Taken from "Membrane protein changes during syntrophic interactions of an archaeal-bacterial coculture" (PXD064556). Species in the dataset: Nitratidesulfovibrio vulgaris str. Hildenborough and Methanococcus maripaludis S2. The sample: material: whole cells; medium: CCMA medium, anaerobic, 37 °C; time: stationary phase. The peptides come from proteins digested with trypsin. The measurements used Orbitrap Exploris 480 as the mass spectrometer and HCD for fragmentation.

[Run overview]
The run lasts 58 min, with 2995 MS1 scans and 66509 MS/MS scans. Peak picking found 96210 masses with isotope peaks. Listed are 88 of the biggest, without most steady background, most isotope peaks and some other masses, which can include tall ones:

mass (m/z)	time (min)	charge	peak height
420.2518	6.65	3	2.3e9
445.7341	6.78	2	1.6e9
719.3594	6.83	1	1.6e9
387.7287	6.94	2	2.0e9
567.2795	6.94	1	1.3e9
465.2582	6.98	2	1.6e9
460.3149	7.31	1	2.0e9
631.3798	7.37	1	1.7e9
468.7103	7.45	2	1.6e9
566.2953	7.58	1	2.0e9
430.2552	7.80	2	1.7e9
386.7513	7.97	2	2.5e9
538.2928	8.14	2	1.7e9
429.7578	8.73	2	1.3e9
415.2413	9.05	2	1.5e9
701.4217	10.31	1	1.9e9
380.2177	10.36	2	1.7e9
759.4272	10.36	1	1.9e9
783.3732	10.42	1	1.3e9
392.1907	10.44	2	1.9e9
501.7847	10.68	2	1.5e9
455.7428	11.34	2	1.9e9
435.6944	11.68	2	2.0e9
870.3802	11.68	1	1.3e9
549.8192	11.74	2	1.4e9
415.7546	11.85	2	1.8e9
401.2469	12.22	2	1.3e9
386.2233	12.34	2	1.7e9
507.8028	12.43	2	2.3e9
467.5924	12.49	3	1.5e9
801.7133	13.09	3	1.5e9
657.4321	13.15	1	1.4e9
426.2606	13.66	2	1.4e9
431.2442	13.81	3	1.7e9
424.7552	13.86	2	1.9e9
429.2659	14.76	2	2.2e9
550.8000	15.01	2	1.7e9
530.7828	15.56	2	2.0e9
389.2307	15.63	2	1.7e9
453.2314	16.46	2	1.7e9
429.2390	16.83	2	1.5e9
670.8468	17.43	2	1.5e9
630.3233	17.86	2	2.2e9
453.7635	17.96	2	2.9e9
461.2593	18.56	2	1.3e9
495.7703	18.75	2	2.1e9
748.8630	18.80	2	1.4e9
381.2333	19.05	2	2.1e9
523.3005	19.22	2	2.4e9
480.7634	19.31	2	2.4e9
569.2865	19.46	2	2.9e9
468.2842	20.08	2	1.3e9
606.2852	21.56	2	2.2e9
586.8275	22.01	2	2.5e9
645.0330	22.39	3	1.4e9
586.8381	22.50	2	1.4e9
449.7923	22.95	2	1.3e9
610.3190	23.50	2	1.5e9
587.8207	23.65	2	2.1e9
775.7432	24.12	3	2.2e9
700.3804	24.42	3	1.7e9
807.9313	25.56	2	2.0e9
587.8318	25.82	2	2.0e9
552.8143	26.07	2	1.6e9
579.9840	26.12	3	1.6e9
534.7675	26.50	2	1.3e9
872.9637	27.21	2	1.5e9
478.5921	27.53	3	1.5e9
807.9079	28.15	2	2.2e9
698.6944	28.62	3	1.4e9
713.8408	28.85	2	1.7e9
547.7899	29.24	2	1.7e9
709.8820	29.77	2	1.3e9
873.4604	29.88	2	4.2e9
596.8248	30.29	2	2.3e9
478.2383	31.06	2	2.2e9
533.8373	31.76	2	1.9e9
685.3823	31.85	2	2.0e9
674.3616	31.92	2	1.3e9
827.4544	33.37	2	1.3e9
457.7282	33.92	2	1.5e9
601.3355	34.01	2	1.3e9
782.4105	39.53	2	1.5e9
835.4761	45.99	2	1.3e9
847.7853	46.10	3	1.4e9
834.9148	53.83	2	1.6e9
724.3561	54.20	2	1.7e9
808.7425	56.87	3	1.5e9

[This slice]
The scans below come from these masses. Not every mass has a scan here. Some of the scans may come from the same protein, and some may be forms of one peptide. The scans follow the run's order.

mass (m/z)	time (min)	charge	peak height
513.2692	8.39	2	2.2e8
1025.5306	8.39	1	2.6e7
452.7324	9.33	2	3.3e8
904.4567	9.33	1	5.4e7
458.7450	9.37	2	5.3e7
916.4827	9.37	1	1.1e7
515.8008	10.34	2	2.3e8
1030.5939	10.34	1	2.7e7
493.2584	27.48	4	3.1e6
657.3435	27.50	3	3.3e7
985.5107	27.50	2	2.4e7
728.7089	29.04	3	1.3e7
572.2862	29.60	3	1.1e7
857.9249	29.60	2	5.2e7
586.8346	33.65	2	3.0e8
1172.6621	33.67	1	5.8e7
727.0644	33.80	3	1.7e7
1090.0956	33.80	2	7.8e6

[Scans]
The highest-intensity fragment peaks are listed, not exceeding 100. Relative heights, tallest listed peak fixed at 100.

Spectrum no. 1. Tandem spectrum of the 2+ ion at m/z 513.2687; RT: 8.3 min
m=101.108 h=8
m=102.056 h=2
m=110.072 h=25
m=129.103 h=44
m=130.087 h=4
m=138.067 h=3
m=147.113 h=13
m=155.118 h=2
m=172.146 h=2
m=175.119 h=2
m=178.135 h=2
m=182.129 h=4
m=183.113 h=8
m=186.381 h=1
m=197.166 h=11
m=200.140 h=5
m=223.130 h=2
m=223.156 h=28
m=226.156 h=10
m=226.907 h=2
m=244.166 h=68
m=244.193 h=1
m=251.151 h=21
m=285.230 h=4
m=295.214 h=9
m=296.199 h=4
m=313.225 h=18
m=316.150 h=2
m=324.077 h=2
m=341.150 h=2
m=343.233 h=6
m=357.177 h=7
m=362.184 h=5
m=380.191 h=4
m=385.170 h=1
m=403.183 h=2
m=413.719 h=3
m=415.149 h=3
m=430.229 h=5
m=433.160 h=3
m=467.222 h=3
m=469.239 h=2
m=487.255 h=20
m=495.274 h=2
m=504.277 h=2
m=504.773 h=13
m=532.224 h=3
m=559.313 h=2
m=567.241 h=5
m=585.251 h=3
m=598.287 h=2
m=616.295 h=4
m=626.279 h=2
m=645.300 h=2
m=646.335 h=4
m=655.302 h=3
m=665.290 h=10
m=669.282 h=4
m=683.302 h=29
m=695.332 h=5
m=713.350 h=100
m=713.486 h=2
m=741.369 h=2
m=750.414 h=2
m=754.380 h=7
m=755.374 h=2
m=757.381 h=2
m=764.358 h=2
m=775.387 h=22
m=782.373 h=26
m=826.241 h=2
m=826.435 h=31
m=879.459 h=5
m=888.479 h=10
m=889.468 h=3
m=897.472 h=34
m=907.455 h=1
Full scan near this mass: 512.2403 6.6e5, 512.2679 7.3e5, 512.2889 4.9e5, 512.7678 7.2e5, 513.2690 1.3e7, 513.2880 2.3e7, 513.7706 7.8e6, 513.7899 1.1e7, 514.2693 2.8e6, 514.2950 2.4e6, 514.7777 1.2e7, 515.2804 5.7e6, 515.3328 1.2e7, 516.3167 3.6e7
Hits:
1. HIESSEVPK: 0.99
Source protein: H(2)/formate:CoB-CoM heterodisulfide,ferredoxin reductase subunit B1 (hdrB1, Q6LY38, Methanococcus maripaludis)
Annotation:
m/z 101.108: immonium K
m/z 102.056: immonium E
m/z 110.072: immonium H
m/z 129.103: y1-H2O
m/z 130.087: y1-NH3
m/z 147.113: y1
m/z 223.156: a2
m/z 226.156: y2-H2O
m/z 244.166: y2
m/z 251.151: b2
m/z 316.150: internal-SEV
m/z 343.233: y3
m/z 362.184: b3-H2O
m/z 380.191: b3
m/z 403.183: internal-SSEV
m/z 433.160: internal-ESSE
m/z 467.222: b4
m/z 559.313: y5
m/z 646.335: y6
m/z 655.302: a6
m/z 665.290: b6-H2O
m/z 683.302: b6
m/z 754.380: a7
m/z 757.381: y7-H2O
m/z 764.358: b7-H2O
m/z 775.387: y7
m/z 782.373: b7
m/z 888.479: y8

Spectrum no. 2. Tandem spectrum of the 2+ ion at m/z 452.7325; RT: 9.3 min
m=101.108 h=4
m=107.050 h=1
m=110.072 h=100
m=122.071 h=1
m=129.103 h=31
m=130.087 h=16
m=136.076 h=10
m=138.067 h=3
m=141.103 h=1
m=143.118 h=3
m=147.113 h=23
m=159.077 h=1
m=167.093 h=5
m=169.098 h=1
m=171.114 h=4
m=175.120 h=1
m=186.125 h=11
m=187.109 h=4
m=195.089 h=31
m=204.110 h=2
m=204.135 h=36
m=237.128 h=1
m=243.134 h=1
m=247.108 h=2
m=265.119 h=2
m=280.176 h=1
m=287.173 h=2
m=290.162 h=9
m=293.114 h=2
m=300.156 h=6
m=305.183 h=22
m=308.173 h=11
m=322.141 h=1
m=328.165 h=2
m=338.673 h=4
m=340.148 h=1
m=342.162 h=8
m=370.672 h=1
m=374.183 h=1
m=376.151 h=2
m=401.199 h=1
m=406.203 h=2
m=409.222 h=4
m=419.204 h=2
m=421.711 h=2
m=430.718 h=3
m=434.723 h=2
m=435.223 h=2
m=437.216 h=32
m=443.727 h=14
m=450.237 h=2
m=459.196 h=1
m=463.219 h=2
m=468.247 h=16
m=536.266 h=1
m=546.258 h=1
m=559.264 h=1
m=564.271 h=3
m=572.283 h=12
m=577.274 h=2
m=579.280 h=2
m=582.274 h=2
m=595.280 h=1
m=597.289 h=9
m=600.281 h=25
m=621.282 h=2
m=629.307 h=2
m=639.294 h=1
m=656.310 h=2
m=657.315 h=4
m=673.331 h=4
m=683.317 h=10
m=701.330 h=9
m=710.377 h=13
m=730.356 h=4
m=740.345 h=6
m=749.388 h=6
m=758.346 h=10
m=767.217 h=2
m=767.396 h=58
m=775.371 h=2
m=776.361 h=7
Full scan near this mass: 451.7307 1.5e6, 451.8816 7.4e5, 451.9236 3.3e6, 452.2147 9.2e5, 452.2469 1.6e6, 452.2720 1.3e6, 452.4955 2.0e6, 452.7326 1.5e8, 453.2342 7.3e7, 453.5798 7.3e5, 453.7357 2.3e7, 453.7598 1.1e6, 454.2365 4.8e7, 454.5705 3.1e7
Hits:
1. HGLEYTGK: 0.99
Source protein: H(2)/formate:CoB-CoM heterodisulfide,ferredoxin reductase subunit B1 (hdrB1, Q6LY38, Methanococcus maripaludis)
Annotation:
m/z 101.108: immonium K
m/z 110.072: immonium H
m/z 129.103: y1-H2O
m/z 130.087: y1-NH3
m/z 136.076: immonium Y
m/z 143.118: internal-GL-CO
m/z 147.113: y1
m/z 159.077: internal-TG
m/z 167.093: a2
m/z 171.114: internal-GL
m/z 186.125: y2-H2O
m/z 187.109: y2-NH3
m/z 195.089: b2
m/z 204.135: y2
m/z 243.134: internal-LE
m/z 247.108: internal-YT-H2O
m/z 265.119: internal-YT
m/z 280.176: a3
m/z 287.173: y3-H2O
m/z 290.162: b3-H2O
m/z 293.114: internal-EY
m/z 300.156: internal-GLE
m/z 305.183: y3
m/z 308.173: b3
m/z 322.141: internal-YTG
m/z 342.162: b6-H2O(2+)
m/z 370.672: b7-H2O(2+)
m/z 409.222: a4
m/z 419.204: b4-H2O
m/z 437.216: b4
m/z 443.727: parent-H2O(2+)
m/z 450.237: y4-H2O
m/z 463.219: internal-GLEY
m/z 468.247: y4
m/z 572.283: a5
m/z 579.280: y5-H2O
m/z 582.274: b5-H2O
m/z 597.289: y5
m/z 600.281: b5
m/z 673.331: a6
m/z 683.317: b6-H2O
m/z 701.330: b6
m/z 710.377: y6
m/z 730.356: a7
m/z 740.345: b7-H2O
m/z 749.388: y7-H2O
m/z 758.346: b7
m/z 767.396: y7

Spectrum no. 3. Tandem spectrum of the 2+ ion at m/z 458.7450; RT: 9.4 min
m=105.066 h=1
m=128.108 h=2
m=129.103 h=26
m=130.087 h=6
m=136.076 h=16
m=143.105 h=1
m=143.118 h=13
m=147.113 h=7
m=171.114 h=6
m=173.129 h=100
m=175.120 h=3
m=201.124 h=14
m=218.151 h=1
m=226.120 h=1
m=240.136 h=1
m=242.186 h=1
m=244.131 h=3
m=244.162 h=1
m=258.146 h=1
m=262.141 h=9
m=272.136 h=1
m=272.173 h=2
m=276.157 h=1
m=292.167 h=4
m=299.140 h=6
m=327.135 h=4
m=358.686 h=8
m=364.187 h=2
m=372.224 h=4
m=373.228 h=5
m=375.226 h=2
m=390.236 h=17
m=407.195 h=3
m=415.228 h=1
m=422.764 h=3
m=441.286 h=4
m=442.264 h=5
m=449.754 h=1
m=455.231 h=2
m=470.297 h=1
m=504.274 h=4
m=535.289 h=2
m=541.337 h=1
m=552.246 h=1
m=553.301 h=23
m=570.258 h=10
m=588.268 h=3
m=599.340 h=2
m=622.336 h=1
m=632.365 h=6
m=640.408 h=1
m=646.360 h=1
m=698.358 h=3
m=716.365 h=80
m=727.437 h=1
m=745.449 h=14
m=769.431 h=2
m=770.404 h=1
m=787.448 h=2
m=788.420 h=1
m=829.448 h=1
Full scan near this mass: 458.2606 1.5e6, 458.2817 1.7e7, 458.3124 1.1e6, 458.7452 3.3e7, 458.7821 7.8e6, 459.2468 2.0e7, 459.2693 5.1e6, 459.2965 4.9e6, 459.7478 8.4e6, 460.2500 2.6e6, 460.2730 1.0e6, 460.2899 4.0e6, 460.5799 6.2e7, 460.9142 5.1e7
Hits:
1. SIYYKDK: 0.99
Source protein: H(2)/formate:CoB-CoM heterodisulfide,ferredoxin reductase subunit B1 (hdrB1, Q6LY38, Methanococcus maripaludis)
Annotation:
m/z 129.103: y1-H2O
m/z 130.087: y1-NH3
m/z 136.076: immonium Y
m/z 147.113: y1
m/z 173.129: a2
m/z 201.124: b2
m/z 244.131: y2-H2O
m/z 262.141: y2
m/z 292.167: internal-YK
m/z 299.140: internal-YY-CO
m/z 327.135: internal-YY
m/z 358.686: y5(2+)
m/z 364.187: b3
m/z 372.224: y3-H2O
m/z 390.236: y3
m/z 407.195: internal-YKD
m/z 415.228: y6(2+)
m/z 455.231: internal-YYK
m/z 535.289: y4-H2O
m/z 553.301: y4
m/z 570.258: internal-YYKD
m/z 698.358: y5-H2O
m/z 716.365: y5
m/z 829.448: y6
Probably co-isolated: AVLKEVEK/2 at m/z 458.28, with b2 171.114, y2 276.157, y3 375.226, b5 541.337, y5 632.365, b6 640.408, y6 745.449

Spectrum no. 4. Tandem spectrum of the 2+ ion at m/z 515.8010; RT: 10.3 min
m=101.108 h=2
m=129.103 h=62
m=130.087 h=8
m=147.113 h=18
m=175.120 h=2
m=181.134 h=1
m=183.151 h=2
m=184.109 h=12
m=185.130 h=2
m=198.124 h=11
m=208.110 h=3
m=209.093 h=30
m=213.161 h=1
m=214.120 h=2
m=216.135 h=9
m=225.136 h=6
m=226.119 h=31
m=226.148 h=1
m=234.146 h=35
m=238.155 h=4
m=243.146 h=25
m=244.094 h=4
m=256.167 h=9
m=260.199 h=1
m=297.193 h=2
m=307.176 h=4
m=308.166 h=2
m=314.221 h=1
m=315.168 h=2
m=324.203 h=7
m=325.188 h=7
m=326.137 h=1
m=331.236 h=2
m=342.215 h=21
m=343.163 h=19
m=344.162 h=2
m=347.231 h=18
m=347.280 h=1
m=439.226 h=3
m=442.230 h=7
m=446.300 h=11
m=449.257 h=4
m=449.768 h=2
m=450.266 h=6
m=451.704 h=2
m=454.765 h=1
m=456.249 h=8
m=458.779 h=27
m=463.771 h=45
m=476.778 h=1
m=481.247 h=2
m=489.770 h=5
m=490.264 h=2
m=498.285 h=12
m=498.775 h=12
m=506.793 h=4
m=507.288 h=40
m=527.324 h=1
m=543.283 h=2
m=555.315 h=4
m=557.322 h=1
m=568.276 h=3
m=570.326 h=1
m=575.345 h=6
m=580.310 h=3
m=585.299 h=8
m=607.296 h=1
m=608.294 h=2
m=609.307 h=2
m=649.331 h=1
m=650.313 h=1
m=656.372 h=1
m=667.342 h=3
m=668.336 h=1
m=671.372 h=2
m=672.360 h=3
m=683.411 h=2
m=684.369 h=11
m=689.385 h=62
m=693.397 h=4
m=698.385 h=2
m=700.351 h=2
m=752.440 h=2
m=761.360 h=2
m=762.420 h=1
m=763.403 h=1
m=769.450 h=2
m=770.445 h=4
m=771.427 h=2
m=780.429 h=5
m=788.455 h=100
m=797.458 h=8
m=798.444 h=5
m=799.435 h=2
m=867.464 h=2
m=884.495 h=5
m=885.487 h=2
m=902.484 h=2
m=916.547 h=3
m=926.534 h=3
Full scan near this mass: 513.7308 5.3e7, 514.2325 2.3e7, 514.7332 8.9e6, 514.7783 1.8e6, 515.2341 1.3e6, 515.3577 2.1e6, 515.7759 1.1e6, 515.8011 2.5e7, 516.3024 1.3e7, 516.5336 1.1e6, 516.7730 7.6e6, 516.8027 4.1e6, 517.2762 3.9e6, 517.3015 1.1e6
Hits:
1. NKVNEVLSK: 0.99
Source protein: H(2)/formate:CoB-CoM heterodisulfide,ferredoxin reductase subunit B1 (hdrB1, Q6LY38, Methanococcus maripaludis)
Annotation:
m/z 101.108: immonium K
m/z 129.103: y1-H2O
m/z 130.087: y1-NH3
m/z 147.113: y1
m/z 213.161: internal-VL
m/z 214.120: internal-VN
m/z 216.135: y2-H2O
m/z 225.136: b2-H2O
m/z 226.119: b2-NH3
m/z 234.146: y2
m/z 243.146: b2
m/z 244.094: internal-NE
m/z 314.221: a3
m/z 324.203: b3-H2O
m/z 325.188: b3-NH3
m/z 342.215: b3
m/z 343.163: internal-VNE
m/z 347.231: y3
m/z 442.230: internal-VNEV
m/z 446.300: y4
m/z 449.768: y8-H2O(2+)
m/z 450.266: y8-NH3(2+)
m/z 456.249: internal-NEVL
m/z 458.779: y8(2+)
m/z 506.793: parent-H2O(2+)
m/z 507.288: parent-NH3(2+)
m/z 568.276: b5-NH3
m/z 575.345: y5
m/z 585.299: b5
m/z 656.372: a6
m/z 667.342: b6-NH3
m/z 671.372: y6-H2O
m/z 672.360: y6-NH3
m/z 684.369: b6
m/z 689.385: y6
m/z 770.445: y7-H2O
m/z 771.427: y7-NH3
m/z 780.429: b7-NH3
m/z 788.455: y7
m/z 797.458: b7
m/z 867.464: b8-NH3
m/z 884.495: b8
m/z 916.547: y8

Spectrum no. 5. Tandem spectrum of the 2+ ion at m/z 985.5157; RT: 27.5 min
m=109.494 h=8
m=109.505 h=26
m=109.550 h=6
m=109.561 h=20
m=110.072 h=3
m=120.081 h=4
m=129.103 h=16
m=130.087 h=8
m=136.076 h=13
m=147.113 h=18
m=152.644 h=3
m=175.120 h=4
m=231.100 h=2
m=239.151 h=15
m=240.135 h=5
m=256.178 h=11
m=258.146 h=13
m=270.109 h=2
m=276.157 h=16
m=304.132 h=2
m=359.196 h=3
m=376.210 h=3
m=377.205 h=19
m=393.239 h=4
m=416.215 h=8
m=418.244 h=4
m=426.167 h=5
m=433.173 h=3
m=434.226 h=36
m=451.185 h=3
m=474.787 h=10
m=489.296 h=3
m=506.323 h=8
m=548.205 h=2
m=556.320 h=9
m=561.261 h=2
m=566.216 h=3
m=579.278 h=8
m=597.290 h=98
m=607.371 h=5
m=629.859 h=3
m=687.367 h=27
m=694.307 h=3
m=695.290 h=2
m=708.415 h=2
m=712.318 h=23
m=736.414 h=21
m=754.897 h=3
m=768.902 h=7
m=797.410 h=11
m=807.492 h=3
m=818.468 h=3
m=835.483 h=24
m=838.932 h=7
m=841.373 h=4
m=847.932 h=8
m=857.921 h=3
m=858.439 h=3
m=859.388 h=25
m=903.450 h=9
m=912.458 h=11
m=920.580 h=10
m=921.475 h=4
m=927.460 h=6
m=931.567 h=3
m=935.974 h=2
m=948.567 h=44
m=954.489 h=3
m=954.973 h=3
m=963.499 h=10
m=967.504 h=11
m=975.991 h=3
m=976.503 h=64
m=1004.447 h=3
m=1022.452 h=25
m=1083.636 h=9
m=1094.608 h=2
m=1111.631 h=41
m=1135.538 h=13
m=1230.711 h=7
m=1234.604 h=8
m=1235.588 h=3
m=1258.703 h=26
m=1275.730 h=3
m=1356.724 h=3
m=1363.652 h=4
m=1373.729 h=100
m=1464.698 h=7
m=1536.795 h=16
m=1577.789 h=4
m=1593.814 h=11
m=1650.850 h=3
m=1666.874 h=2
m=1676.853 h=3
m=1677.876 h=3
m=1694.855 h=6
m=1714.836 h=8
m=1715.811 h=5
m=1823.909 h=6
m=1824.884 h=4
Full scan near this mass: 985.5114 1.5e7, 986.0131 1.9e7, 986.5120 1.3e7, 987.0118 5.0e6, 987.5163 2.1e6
Hits:
1. VRHLTEVLYFDYGTEK: 0.99
Source protein: H(2)/formate:CoB-CoM heterodisulfide,ferredoxin reductase subunit B1 (hdrB1, Q6LY38, Methanococcus maripaludis)
Annotation:
m/z 110.072: immonium H
m/z 120.081: immonium F
m/z 129.103: y1-H2O
m/z 130.087: y1-NH3
m/z 136.076: immonium Y
m/z 147.113: y1
m/z 231.100: internal-TE
m/z 239.151: b2-NH3
m/z 256.178: b2
m/z 258.146: y2-H2O
m/z 276.157: y2
m/z 359.196: y3-H2O
m/z 376.210: b3-NH3
m/z 377.205: y3
m/z 393.239: b3
m/z 416.215: y4-H2O
m/z 426.167: internal-YFD
m/z 434.226: y4
m/z 451.185: internal-YGTE
m/z 474.787: b8(2+)
m/z 489.296: b4-NH3
m/z 506.323: b4
m/z 556.320: b9(2+)
m/z 579.278: y5-H2O
m/z 597.290: y5
m/z 607.371: b5
m/z 629.859: b10(2+)
m/z 687.367: b11(2+)
m/z 694.307: y6-H2O
m/z 695.290: y6-NH3
m/z 708.415: a6
m/z 712.318: y6
m/z 736.414: b6
m/z 768.902: b12(2+)
m/z 797.410: b13(2+)
m/z 807.492: a7
m/z 835.483: b7
m/z 838.932: b14-H2O(2+)
m/z 841.373: y7-H2O
m/z 847.932: b14(2+)
m/z 857.921: y14(2+)
m/z 859.388: y7
m/z 903.450: b15-H2O(2+)
m/z 912.458: b15(2+)
m/z 927.460: y15-NH3(2+)
m/z 935.974: y15(2+)
m/z 948.567: b8
m/z 976.503: parent-H2O(2+)
m/z 1004.447: y8-H2O
m/z 1022.452: y8
m/z 1083.636: a9
m/z 1094.608: b9-NH3
m/z 1111.631: b9
m/z 1135.538: y9
m/z 1230.711: a10
m/z 1234.604: y10
m/z 1258.703: b10
m/z 1363.652: y11
m/z 1373.729: b11
m/z 1464.698: y12
m/z 1536.795: b12
m/z 1577.789: y13
m/z 1593.814: b13
m/z 1666.874: a14
m/z 1676.853: b14-H2O
m/z 1694.855: b14
m/z 1714.836: y14
m/z 1823.909: b15

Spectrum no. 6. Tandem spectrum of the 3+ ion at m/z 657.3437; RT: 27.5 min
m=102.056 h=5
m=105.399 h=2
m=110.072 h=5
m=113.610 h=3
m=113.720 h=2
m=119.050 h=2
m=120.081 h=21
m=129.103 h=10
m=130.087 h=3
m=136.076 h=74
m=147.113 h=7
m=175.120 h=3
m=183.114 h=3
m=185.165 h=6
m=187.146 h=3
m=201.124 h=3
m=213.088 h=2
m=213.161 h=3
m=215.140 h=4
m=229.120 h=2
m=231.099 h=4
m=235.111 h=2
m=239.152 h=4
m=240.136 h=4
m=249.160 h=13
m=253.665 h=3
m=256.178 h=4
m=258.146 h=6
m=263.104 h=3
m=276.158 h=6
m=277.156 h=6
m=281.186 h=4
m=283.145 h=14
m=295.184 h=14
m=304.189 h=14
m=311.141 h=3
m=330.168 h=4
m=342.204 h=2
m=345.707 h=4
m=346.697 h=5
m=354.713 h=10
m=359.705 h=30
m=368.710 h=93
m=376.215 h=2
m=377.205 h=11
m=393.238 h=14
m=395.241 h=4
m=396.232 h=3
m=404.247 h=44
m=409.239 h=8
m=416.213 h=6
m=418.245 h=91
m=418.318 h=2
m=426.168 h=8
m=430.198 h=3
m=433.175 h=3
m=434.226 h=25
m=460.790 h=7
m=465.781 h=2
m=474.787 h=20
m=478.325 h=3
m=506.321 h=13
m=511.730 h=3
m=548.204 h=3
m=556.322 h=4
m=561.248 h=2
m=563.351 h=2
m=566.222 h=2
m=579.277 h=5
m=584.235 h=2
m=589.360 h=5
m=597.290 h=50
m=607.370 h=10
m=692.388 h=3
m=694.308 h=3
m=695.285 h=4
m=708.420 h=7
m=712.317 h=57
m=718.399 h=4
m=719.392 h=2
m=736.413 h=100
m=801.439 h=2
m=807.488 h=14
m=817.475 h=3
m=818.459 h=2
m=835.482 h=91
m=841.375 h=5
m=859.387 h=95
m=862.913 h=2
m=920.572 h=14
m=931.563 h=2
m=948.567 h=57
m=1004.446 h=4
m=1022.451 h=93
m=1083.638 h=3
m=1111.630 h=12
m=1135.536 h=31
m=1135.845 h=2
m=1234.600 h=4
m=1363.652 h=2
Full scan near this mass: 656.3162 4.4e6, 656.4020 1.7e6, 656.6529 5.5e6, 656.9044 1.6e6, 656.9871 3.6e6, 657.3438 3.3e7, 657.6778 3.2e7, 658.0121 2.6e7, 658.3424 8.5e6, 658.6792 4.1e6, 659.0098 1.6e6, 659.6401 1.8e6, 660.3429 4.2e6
Same neutral mass as scan 5, at another charge and at about the same time. Recurring here: that scan's y4, y5, y6, y7, y8, y9, y10 and y11.
Hits:
1. VRHLTEVLYFDYGTEK: 0.99
Source protein: H(2)/formate:CoB-CoM heterodisulfide,ferredoxin reductase subunit B1 (hdrB1, Q6LY38, Methanococcus maripaludis)
Annotation:
m/z 102.056: immonium E
m/z 110.072: immonium H
m/z 120.081: immonium F
m/z 129.103: y1-H2O
m/z 130.087: y1-NH3
m/z 136.076: immonium Y
m/z 147.113: y1
m/z 185.165: internal-VL-CO
m/z 187.146: internal-LT-CO
m/z 201.124: internal-EV-CO
m/z 213.088: internal-TE-H2O
m/z 213.161: internal-VL
m/z 215.140: internal-LT
m/z 229.120: internal-EV
m/z 231.099: internal-TE
m/z 239.152: b2-NH3
m/z 249.160: internal-LY-CO
m/z 253.665: b4(2+)
m/z 256.178: b2
m/z 258.146: y2-H2O
m/z 263.104: internal-FD
m/z 276.158: y2
m/z 277.156: internal-LY
m/z 283.145: internal-YF-CO
m/z 295.184: b5-H2O(2+)
m/z 304.189: b5(2+)
m/z 311.141: internal-YF
m/z 330.168: internal-TEV
m/z 342.204: internal-EVL
m/z 359.705: b6-H2O(2+)
m/z 368.710: b6(2+)
m/z 376.215: b3-NH3
m/z 377.205: y3
m/z 393.238: b3
m/z 409.239: b7-H2O(2+)
m/z 416.213: y4-H2O
m/z 418.245: b7(2+)
m/z 426.168: internal-YFD
m/z 430.198: y7(2+)
m/z 434.226: y4
m/z 465.781: b8-H2O(2+)
m/z 474.787: b8(2+)
m/z 478.325: a4
m/z 506.321: b4
m/z 511.730: y8(2+)
m/z 556.322: b9(2+)
m/z 579.277: y5-H2O
m/z 589.360: b5-H2O
m/z 597.290: y5
m/z 607.370: b5
m/z 694.308: y6-H2O
m/z 695.285: y6-NH3
m/z 708.420: a6
m/z 712.317: y6
m/z 718.399: b6-H2O
m/z 719.392: b6-NH3
m/z 736.413: b6
m/z 807.488: a7
m/z 817.475: b7-H2O
m/z 818.459: b7-NH3
m/z 835.482: b7
m/z 841.375: y7-H2O
m/z 859.387: y7
m/z 920.572: a8
m/z 948.567: b8
m/z 1004.446: y8-H2O
m/z 1022.451: y8
m/z 1083.638: a9
m/z 1111.630: b9
m/z 1135.536: y9
m/z 1234.600: y10
m/z 1363.652: y11

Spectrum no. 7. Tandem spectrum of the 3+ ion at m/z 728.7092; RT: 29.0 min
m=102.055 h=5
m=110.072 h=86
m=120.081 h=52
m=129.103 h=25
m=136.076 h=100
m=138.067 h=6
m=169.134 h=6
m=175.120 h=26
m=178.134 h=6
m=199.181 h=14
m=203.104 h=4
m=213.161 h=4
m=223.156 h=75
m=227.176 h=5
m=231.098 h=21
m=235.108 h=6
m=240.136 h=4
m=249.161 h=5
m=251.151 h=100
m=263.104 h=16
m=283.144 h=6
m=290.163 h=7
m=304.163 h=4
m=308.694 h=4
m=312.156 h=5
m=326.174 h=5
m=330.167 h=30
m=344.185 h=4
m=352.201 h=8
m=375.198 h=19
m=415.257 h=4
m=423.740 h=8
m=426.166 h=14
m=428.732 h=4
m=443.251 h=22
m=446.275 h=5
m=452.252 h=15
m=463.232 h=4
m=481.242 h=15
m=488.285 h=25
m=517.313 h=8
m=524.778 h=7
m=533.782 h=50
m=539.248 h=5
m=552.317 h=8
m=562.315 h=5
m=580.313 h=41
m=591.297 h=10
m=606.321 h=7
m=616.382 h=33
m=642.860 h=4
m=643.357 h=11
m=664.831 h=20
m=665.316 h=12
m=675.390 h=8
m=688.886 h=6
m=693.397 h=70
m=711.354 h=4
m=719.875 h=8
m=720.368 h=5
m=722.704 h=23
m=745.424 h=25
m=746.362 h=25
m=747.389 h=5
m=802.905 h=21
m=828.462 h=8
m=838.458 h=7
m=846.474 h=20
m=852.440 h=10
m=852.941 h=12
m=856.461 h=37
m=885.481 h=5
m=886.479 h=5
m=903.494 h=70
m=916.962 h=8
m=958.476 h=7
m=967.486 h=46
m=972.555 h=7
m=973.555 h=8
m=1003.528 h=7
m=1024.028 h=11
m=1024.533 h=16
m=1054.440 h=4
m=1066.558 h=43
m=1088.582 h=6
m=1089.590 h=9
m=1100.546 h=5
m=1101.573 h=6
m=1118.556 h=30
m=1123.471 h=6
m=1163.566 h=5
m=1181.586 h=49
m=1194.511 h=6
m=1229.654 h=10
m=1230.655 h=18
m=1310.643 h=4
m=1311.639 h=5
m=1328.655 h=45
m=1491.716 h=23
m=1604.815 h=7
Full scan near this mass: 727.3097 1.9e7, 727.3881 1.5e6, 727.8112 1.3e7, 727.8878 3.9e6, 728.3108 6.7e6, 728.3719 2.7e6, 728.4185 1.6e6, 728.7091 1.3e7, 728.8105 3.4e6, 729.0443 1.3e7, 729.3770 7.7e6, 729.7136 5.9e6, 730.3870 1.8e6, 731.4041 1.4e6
Hits:
1. HLTEVLYFDYGTEKIAER: 0.99
Source protein: H(2)/formate:CoB-CoM heterodisulfide,ferredoxin reductase subunit B1 (hdrB1, Q6LY38, Methanococcus maripaludis)
Annotation:
m/z 102.055: immonium E
m/z 110.072: immonium H
m/z 120.081: immonium F
m/z 136.076: immonium Y
m/z 175.120: y1
m/z 203.104: internal-TE-CO
m/z 213.161: internal-VL
m/z 223.156: a2
m/z 231.098: internal-TE
m/z 235.108: internal-FD-CO
m/z 251.151: b2
m/z 263.104: internal-FD
m/z 304.163: y2
m/z 308.694: y5(2+)
m/z 312.156: internal-TEV-H2O
m/z 326.174: internal-LTE-H2O
m/z 330.167: internal-TEV
m/z 344.185: internal-LTE
m/z 352.201: b3
m/z 375.198: y3
m/z 423.740: y7(2+)
m/z 426.166: internal-YFD
m/z 428.732: b7(2+)
m/z 443.251: internal-LTEV
m/z 452.252: y8(2+)
m/z 463.232: b4-H2O
m/z 481.242: b4
m/z 488.285: y4
m/z 524.778: y9-H2O(2+)
m/z 533.782: y9(2+)
m/z 552.317: a5
m/z 580.313: b5
m/z 591.297: y10(2+)
m/z 616.382: y5
m/z 664.831: y11(2+)
m/z 675.390: b6-H2O
m/z 693.397: b6
m/z 722.704: parent-H2O(3+)
m/z 745.424: y6
m/z 746.362: y12(2+)
m/z 802.905: y13(2+)
m/z 828.462: y7-H2O
m/z 838.458: b7-H2O
m/z 846.474: y7
m/z 852.440: y14(2+)
m/z 852.941: y14(2+) iso1
m/z 856.461: b7
m/z 885.481: y8-H2O
m/z 886.479: y8-H2O iso1
m/z 903.494: y8
m/z 916.962: y15(2+)
m/z 958.476: y16-H2O(2+)
m/z 967.486: y16(2+)
m/z 1003.528: b8
m/z 1024.028: y17(2+)
m/z 1024.533: y17(2+) iso1
m/z 1066.558: y9
m/z 1100.546: b9-H2O
m/z 1118.556: b9
m/z 1163.566: y10-H2O
m/z 1181.586: y10
m/z 1310.643: y11-H2O
m/z 1311.639: y11-NH3
m/z 1328.655: y11
m/z 1491.716: y12
m/z 1604.815: y13

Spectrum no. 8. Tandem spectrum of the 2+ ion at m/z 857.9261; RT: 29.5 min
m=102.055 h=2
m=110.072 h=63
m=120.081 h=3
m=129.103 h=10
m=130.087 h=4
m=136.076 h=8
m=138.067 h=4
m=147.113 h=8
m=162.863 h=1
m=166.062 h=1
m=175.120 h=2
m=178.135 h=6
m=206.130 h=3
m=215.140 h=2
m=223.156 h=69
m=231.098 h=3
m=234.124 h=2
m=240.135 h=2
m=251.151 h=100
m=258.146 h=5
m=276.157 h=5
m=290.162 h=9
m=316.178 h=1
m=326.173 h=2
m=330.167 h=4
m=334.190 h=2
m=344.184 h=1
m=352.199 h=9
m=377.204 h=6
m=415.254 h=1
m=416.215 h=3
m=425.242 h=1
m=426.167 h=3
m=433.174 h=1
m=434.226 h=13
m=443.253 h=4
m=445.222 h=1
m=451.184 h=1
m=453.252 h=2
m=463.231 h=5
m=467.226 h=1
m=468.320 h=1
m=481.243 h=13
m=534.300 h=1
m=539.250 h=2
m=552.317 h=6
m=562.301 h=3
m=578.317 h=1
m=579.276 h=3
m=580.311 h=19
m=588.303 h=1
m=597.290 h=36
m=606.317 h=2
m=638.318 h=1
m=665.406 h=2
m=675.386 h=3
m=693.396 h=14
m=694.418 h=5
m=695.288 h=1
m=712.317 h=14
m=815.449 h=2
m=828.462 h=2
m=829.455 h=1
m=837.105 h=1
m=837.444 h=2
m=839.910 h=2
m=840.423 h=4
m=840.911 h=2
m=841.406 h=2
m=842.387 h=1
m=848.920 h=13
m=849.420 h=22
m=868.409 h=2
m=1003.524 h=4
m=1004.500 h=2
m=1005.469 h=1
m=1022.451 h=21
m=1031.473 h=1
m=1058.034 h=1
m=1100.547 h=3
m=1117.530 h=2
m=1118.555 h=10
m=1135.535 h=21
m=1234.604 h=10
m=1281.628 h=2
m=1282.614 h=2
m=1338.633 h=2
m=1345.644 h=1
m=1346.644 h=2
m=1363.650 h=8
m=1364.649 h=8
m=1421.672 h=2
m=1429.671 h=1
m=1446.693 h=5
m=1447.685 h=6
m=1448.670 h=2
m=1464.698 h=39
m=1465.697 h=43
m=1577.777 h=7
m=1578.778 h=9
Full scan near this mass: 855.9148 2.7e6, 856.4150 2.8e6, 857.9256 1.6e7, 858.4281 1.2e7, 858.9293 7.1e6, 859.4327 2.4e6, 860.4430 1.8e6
Relative to scan 6, the neutral mass is about 255.17 Da lighter. Recurring here: scan 6's y3, y4, y5, y6, y8, y9, y10 and y11. Shifted by that mass: scan 6's b4 to 251.151 (b2 here), b5 to 352.199 (b3 here), b6 to 481.243 (b4 here), b7 to 580.311 (b5 here), b8 to 693.396 (b6 here).
Hits:
1. HLTEVLYFDYGTEK: 0.99
Source protein: H(2)/formate:CoB-CoM heterodisulfide,ferredoxin reductase subunit B1 (hdrB1, Q6LY38, Methanococcus maripaludis)
Annotation:
m/z 102.055: immonium E
m/z 110.072: immonium H
m/z 120.081: immonium F
m/z 129.103: y1-H2O
m/z 130.087: y1-NH3
m/z 136.076: immonium Y
m/z 147.113: y1
m/z 215.140: internal-LT
m/z 223.156: a2
m/z 231.098: internal-TE
m/z 251.151: b2
m/z 258.146: y2-H2O
m/z 276.157: y2
m/z 326.173: internal-LTE-H2O
m/z 330.167: internal-TEV
m/z 334.190: b3-H2O
m/z 344.184: internal-LTE
m/z 352.199: b3
m/z 377.204: y3
m/z 416.215: y4-H2O
m/z 426.167: internal-YFD
m/z 434.226: y4
m/z 443.253: internal-LTEV
m/z 451.184: internal-YGTE
m/z 463.231: b4-H2O
m/z 481.243: b4
m/z 539.250: internal-LYFD
m/z 552.317: a5
m/z 562.301: b5-H2O
m/z 579.276: y5-H2O
m/z 580.311: b5
m/z 597.290: y5
m/z 675.386: b6-H2O
m/z 693.396: b6
m/z 695.288: y6-NH3
m/z 712.317: y6
m/z 848.920: parent-H2O(2+)
m/z 849.420: parent-H2O(2+) iso1
m/z 1003.524: b8
m/z 1022.451: y8
m/z 1100.547: b9-H2O
m/z 1117.530: y9-H2O
m/z 1118.555: b9
m/z 1135.535: y9
m/z 1234.604: y10
m/z 1281.628: b10
m/z 1338.633: b11
m/z 1345.644: y11-H2O
m/z 1346.644: y11-H2O iso1
m/z 1363.650: y11
m/z 1364.649: y11 iso1
m/z 1421.672: b12-H2O
m/z 1446.693: y12-H2O
m/z 1447.685: y12-H2O iso1
m/z 1464.698: y12
m/z 1465.697: y12 iso1
m/z 1577.777: y13
m/z 1578.778: y13 iso1

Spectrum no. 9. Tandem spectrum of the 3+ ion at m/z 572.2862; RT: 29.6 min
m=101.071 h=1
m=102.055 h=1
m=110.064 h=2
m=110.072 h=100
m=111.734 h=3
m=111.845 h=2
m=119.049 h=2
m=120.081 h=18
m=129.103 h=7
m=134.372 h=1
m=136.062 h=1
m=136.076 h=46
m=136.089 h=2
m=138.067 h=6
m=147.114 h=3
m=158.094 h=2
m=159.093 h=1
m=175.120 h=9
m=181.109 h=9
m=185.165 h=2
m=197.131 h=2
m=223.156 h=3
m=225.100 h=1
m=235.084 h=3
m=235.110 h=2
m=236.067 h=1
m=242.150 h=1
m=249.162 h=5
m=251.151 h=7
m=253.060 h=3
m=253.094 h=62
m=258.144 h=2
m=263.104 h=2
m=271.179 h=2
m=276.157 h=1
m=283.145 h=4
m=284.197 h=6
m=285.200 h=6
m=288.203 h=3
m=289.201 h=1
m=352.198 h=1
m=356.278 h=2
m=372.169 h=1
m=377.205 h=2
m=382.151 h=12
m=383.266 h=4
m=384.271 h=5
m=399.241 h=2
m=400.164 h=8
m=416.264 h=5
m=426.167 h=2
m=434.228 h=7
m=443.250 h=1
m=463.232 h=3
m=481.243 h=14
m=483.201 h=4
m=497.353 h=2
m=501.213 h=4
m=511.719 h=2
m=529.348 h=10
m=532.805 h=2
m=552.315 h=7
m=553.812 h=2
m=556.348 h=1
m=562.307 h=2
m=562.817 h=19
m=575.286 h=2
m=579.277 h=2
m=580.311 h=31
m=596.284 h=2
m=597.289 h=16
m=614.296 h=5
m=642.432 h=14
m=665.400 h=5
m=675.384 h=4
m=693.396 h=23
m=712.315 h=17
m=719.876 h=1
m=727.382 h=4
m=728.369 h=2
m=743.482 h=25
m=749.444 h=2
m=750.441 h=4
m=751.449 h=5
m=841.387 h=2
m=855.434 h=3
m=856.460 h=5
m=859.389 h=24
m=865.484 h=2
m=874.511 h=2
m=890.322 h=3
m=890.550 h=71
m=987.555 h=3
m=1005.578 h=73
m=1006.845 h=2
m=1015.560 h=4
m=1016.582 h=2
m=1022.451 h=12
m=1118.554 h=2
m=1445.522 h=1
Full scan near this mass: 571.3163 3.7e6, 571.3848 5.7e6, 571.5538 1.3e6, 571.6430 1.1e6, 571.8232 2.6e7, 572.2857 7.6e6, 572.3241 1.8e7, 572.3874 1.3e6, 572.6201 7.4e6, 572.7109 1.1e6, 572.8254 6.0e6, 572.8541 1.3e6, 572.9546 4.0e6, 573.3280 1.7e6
Same neutral mass as scan 8, at another charge and at about the same time. The peaks in common include scan 8's b9, y1, y2, y3, y4, y5, y6 and y8.
Hits:
1. HLTEVLYFDYGTEK: 0.99
Source protein: H(2)/formate:CoB-CoM heterodisulfide,ferredoxin reductase subunit B1 (hdrB1, Q6LY38, Methanococcus maripaludis)
Annotation:
m/z 102.055: immonium E
m/z 110.072: immonium H
m/z 120.081: immonium F
m/z 129.103: y1-H2O
m/z 136.076: immonium Y
m/z 147.114: y1
m/z 223.156: a2
m/z 235.110: internal-FD-CO
m/z 251.151: b2
m/z 258.144: y2-H2O
m/z 263.104: internal-FD
m/z 276.157: y2
m/z 352.198: b3
m/z 377.205: y3
m/z 426.167: internal-YFD
m/z 434.228: y4
m/z 443.250: internal-LTEV
m/z 463.232: b4-H2O
m/z 481.243: b4
m/z 552.315: a5
m/z 562.307: b5-H2O
m/z 579.277: y5-H2O
m/z 580.311: b5
m/z 597.289: y5
m/z 665.400: a6
m/z 675.384: b6-H2O
m/z 693.396: b6
m/z 712.315: y6
m/z 856.460: b7
m/z 859.389: y7
m/z 1022.451: y8
m/z 1118.554: b9
Probably co-isolated: HDFTLLQLR/2 at m/z 571.82, with y1 175.120, b2 253.094, y2 288.203, b3 400.164, y3 416.264, b4 501.213, y4 529.348, b5 614.296, y5 642.432, b6 727.382, y6 743.482, b7 855.434, y7 890.550, y8 1005.578

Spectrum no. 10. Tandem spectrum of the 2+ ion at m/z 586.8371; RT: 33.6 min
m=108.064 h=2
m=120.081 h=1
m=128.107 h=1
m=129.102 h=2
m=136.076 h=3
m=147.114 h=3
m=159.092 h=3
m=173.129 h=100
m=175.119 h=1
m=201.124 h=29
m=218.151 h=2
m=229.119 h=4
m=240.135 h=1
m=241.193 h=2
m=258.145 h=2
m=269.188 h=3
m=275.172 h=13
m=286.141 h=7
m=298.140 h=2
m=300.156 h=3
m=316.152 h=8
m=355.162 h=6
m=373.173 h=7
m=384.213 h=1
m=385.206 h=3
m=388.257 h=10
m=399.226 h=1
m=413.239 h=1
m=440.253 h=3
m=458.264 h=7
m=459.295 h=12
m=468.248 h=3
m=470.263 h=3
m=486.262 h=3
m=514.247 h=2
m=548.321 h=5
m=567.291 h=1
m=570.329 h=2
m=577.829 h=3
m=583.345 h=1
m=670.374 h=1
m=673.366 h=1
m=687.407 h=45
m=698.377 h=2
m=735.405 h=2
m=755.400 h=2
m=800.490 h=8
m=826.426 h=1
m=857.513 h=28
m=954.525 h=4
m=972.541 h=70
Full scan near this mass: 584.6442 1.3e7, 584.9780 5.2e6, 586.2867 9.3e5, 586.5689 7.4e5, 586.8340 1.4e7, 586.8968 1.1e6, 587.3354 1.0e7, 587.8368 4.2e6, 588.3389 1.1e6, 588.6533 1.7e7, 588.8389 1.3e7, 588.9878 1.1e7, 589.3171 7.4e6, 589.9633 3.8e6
Hits:
1. SLDGLVEAIGAK: 0.99
Source protein: H(2)/formate:CoB-CoM heterodisulfide,ferredoxin reductase subunit B1 (hdrB1, Q6LY38, Methanococcus maripaludis)
Annotation:
m/z 129.102: y1-H2O
m/z 147.114: y1
m/z 173.129: a2
m/z 201.124: b2
m/z 218.151: y2
m/z 229.119: internal-LD
m/z 258.145: y3-NH3
m/z 275.172: y3
m/z 286.141: internal-LDG
m/z 298.140: b3-H2O
m/z 300.156: internal-VEA
m/z 316.152: b3
m/z 355.162: b4-H2O
m/z 373.173: b4
m/z 388.257: y4
m/z 399.226: internal-LDGL
m/z 413.239: internal-LVEA
m/z 458.264: a5
m/z 459.295: y5
m/z 468.248: b5-H2O
m/z 486.262: b5
m/z 570.329: y6-H2O
m/z 577.829: parent-H2O(2+)
m/z 670.374: y7-NH3
m/z 687.407: y7
m/z 800.490: y8
m/z 857.513: y9
m/z 954.525: y10-H2O
m/z 972.541: y10

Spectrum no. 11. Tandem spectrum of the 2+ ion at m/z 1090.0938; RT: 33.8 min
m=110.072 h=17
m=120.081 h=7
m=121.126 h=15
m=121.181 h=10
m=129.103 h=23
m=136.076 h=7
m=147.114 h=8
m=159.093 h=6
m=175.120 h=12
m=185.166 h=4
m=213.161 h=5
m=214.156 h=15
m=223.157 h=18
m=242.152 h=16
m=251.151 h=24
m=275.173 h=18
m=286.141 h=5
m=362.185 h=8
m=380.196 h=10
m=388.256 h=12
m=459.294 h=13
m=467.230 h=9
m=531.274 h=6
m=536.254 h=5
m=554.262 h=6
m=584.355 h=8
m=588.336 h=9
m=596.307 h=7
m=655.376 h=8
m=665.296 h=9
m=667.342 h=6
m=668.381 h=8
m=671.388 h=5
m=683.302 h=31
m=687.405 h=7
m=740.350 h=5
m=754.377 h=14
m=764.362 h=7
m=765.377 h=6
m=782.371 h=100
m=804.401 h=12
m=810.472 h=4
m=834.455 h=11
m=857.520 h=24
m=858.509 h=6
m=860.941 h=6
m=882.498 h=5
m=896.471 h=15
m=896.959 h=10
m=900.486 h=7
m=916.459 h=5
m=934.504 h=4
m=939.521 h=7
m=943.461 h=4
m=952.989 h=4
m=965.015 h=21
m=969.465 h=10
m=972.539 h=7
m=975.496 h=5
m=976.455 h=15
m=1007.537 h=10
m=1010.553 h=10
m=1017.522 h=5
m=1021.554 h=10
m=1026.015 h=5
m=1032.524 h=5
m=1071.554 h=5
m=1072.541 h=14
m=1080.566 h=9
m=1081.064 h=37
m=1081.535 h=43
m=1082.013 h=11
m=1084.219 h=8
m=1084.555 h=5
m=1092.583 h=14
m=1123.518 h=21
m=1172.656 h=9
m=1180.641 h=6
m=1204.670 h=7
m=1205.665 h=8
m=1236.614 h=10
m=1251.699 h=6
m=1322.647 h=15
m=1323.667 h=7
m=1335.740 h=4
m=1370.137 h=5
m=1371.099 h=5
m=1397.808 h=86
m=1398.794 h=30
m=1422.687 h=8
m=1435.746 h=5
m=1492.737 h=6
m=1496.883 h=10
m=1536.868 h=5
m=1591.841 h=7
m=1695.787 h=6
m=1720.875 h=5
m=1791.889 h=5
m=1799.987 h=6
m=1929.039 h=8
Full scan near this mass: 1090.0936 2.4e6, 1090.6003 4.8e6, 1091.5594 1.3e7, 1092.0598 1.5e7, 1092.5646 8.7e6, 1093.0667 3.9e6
Compared with scan 10, the neutral mass is about 1006.51 Da heavier. The peaks in common include that scan's y1, y3, y4, y5, y7, y9 and y10. Shifted by that mass: that scan's b3 to 1322.647 (b12 here).
Hits:
1. HIESSEVPKSLDGLVEAIGAK: 0.99
Source protein: H(2)/formate:CoB-CoM heterodisulfide,ferredoxin reductase subunit B1 (hdrB1, Q6LY38, Methanococcus maripaludis)
Annotation:
m/z 110.072: immonium H
m/z 129.103: y1-H2O
m/z 147.114: y1
m/z 185.166: internal-LV-CO
m/z 213.161: internal-LV
m/z 223.157: a2
m/z 251.151: b2
m/z 275.173: y3
m/z 286.141: internal-LDG
m/z 362.185: b3-H2O
m/z 380.196: b3
m/z 388.256: y4
m/z 459.294: y5
m/z 467.230: b4
m/z 536.254: b5-H2O
m/z 554.262: b5
m/z 588.336: y6
m/z 665.296: b6-H2O
m/z 683.302: b6
m/z 687.405: y7
m/z 754.377: a7
m/z 764.362: b7-H2O
m/z 782.371: b7
m/z 857.520: y9
m/z 860.941: b16(2+)
m/z 896.471: b17(2+)
m/z 900.486: y18(2+)
m/z 952.989: b18(2+)
m/z 965.015: y19(2+)
m/z 972.539: y10
m/z 1021.554: y20(2+)
m/z 1081.064: parent-H2O(2+)
m/z 1172.656: y12
m/z 1322.647: b12
m/z 1397.808: y14
m/z 1496.883: y15
m/z 1591.841: b15
m/z 1720.875: b16
m/z 1791.889: b17
m/z 1799.987: y18
m/z 1929.039: y19
Probably co-isolated: QIIESGEWIFGDHASSFQK/2 at m/z 1090.03, with b2 242.152, y5 596.307, y6 667.342, y7 804.401, b8 943.461, y9 976.455, y10 1123.518, y12 1422.687, y15 1695.787

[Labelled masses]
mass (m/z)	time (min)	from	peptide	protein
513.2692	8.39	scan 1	HIESSEVPK	hdrB1
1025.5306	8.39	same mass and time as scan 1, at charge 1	HIESSEVPK	hdrB1
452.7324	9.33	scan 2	HGLEYTGK	hdrB1
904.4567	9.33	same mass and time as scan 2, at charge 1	HGLEYTGK	hdrB1
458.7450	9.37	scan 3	SIYYKDK	hdrB1
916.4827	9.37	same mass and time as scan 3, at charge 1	SIYYKDK	hdrB1
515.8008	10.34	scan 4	NKVNEVLSK	hdrB1
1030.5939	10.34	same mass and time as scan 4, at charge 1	NKVNEVLSK	hdrB1
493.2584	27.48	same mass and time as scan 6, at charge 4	VRHLTEVLYFDYGTEK	hdrB1
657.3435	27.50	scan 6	VRHLTEVLYFDYGTEK	hdrB1
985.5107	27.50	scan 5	VRHLTEVLYFDYGTEK	hdrB1
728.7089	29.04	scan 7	HLTEVLYFDYGTEKIAER	hdrB1
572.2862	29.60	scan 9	HLTEVLYFDYGTEK	hdrB1
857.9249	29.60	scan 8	HLTEVLYFDYGTEK	hdrB1
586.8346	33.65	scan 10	SLDGLVEAIGAK	hdrB1
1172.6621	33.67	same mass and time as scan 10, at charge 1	SLDGLVEAIGAK	hdrB1
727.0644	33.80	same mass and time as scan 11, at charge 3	HIESSEVPKSLDGLVEAIGAK	hdrB1
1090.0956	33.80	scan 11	HIESSEVPKSLDGLVEAIGAK	hdrB1

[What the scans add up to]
- Scans 1, 2, 3, 4, 5, 6, 7, 8, 9, 10 and 11: 9 peptides of H(2)/formate:CoB-CoM heterodisulfide,ferredoxin reductase subunit B1 (hdrB1, Q6LY38, Methanococcus maripaludis). These scans cover residues 105-121, 124-143 and 168-195 of its 301 residues.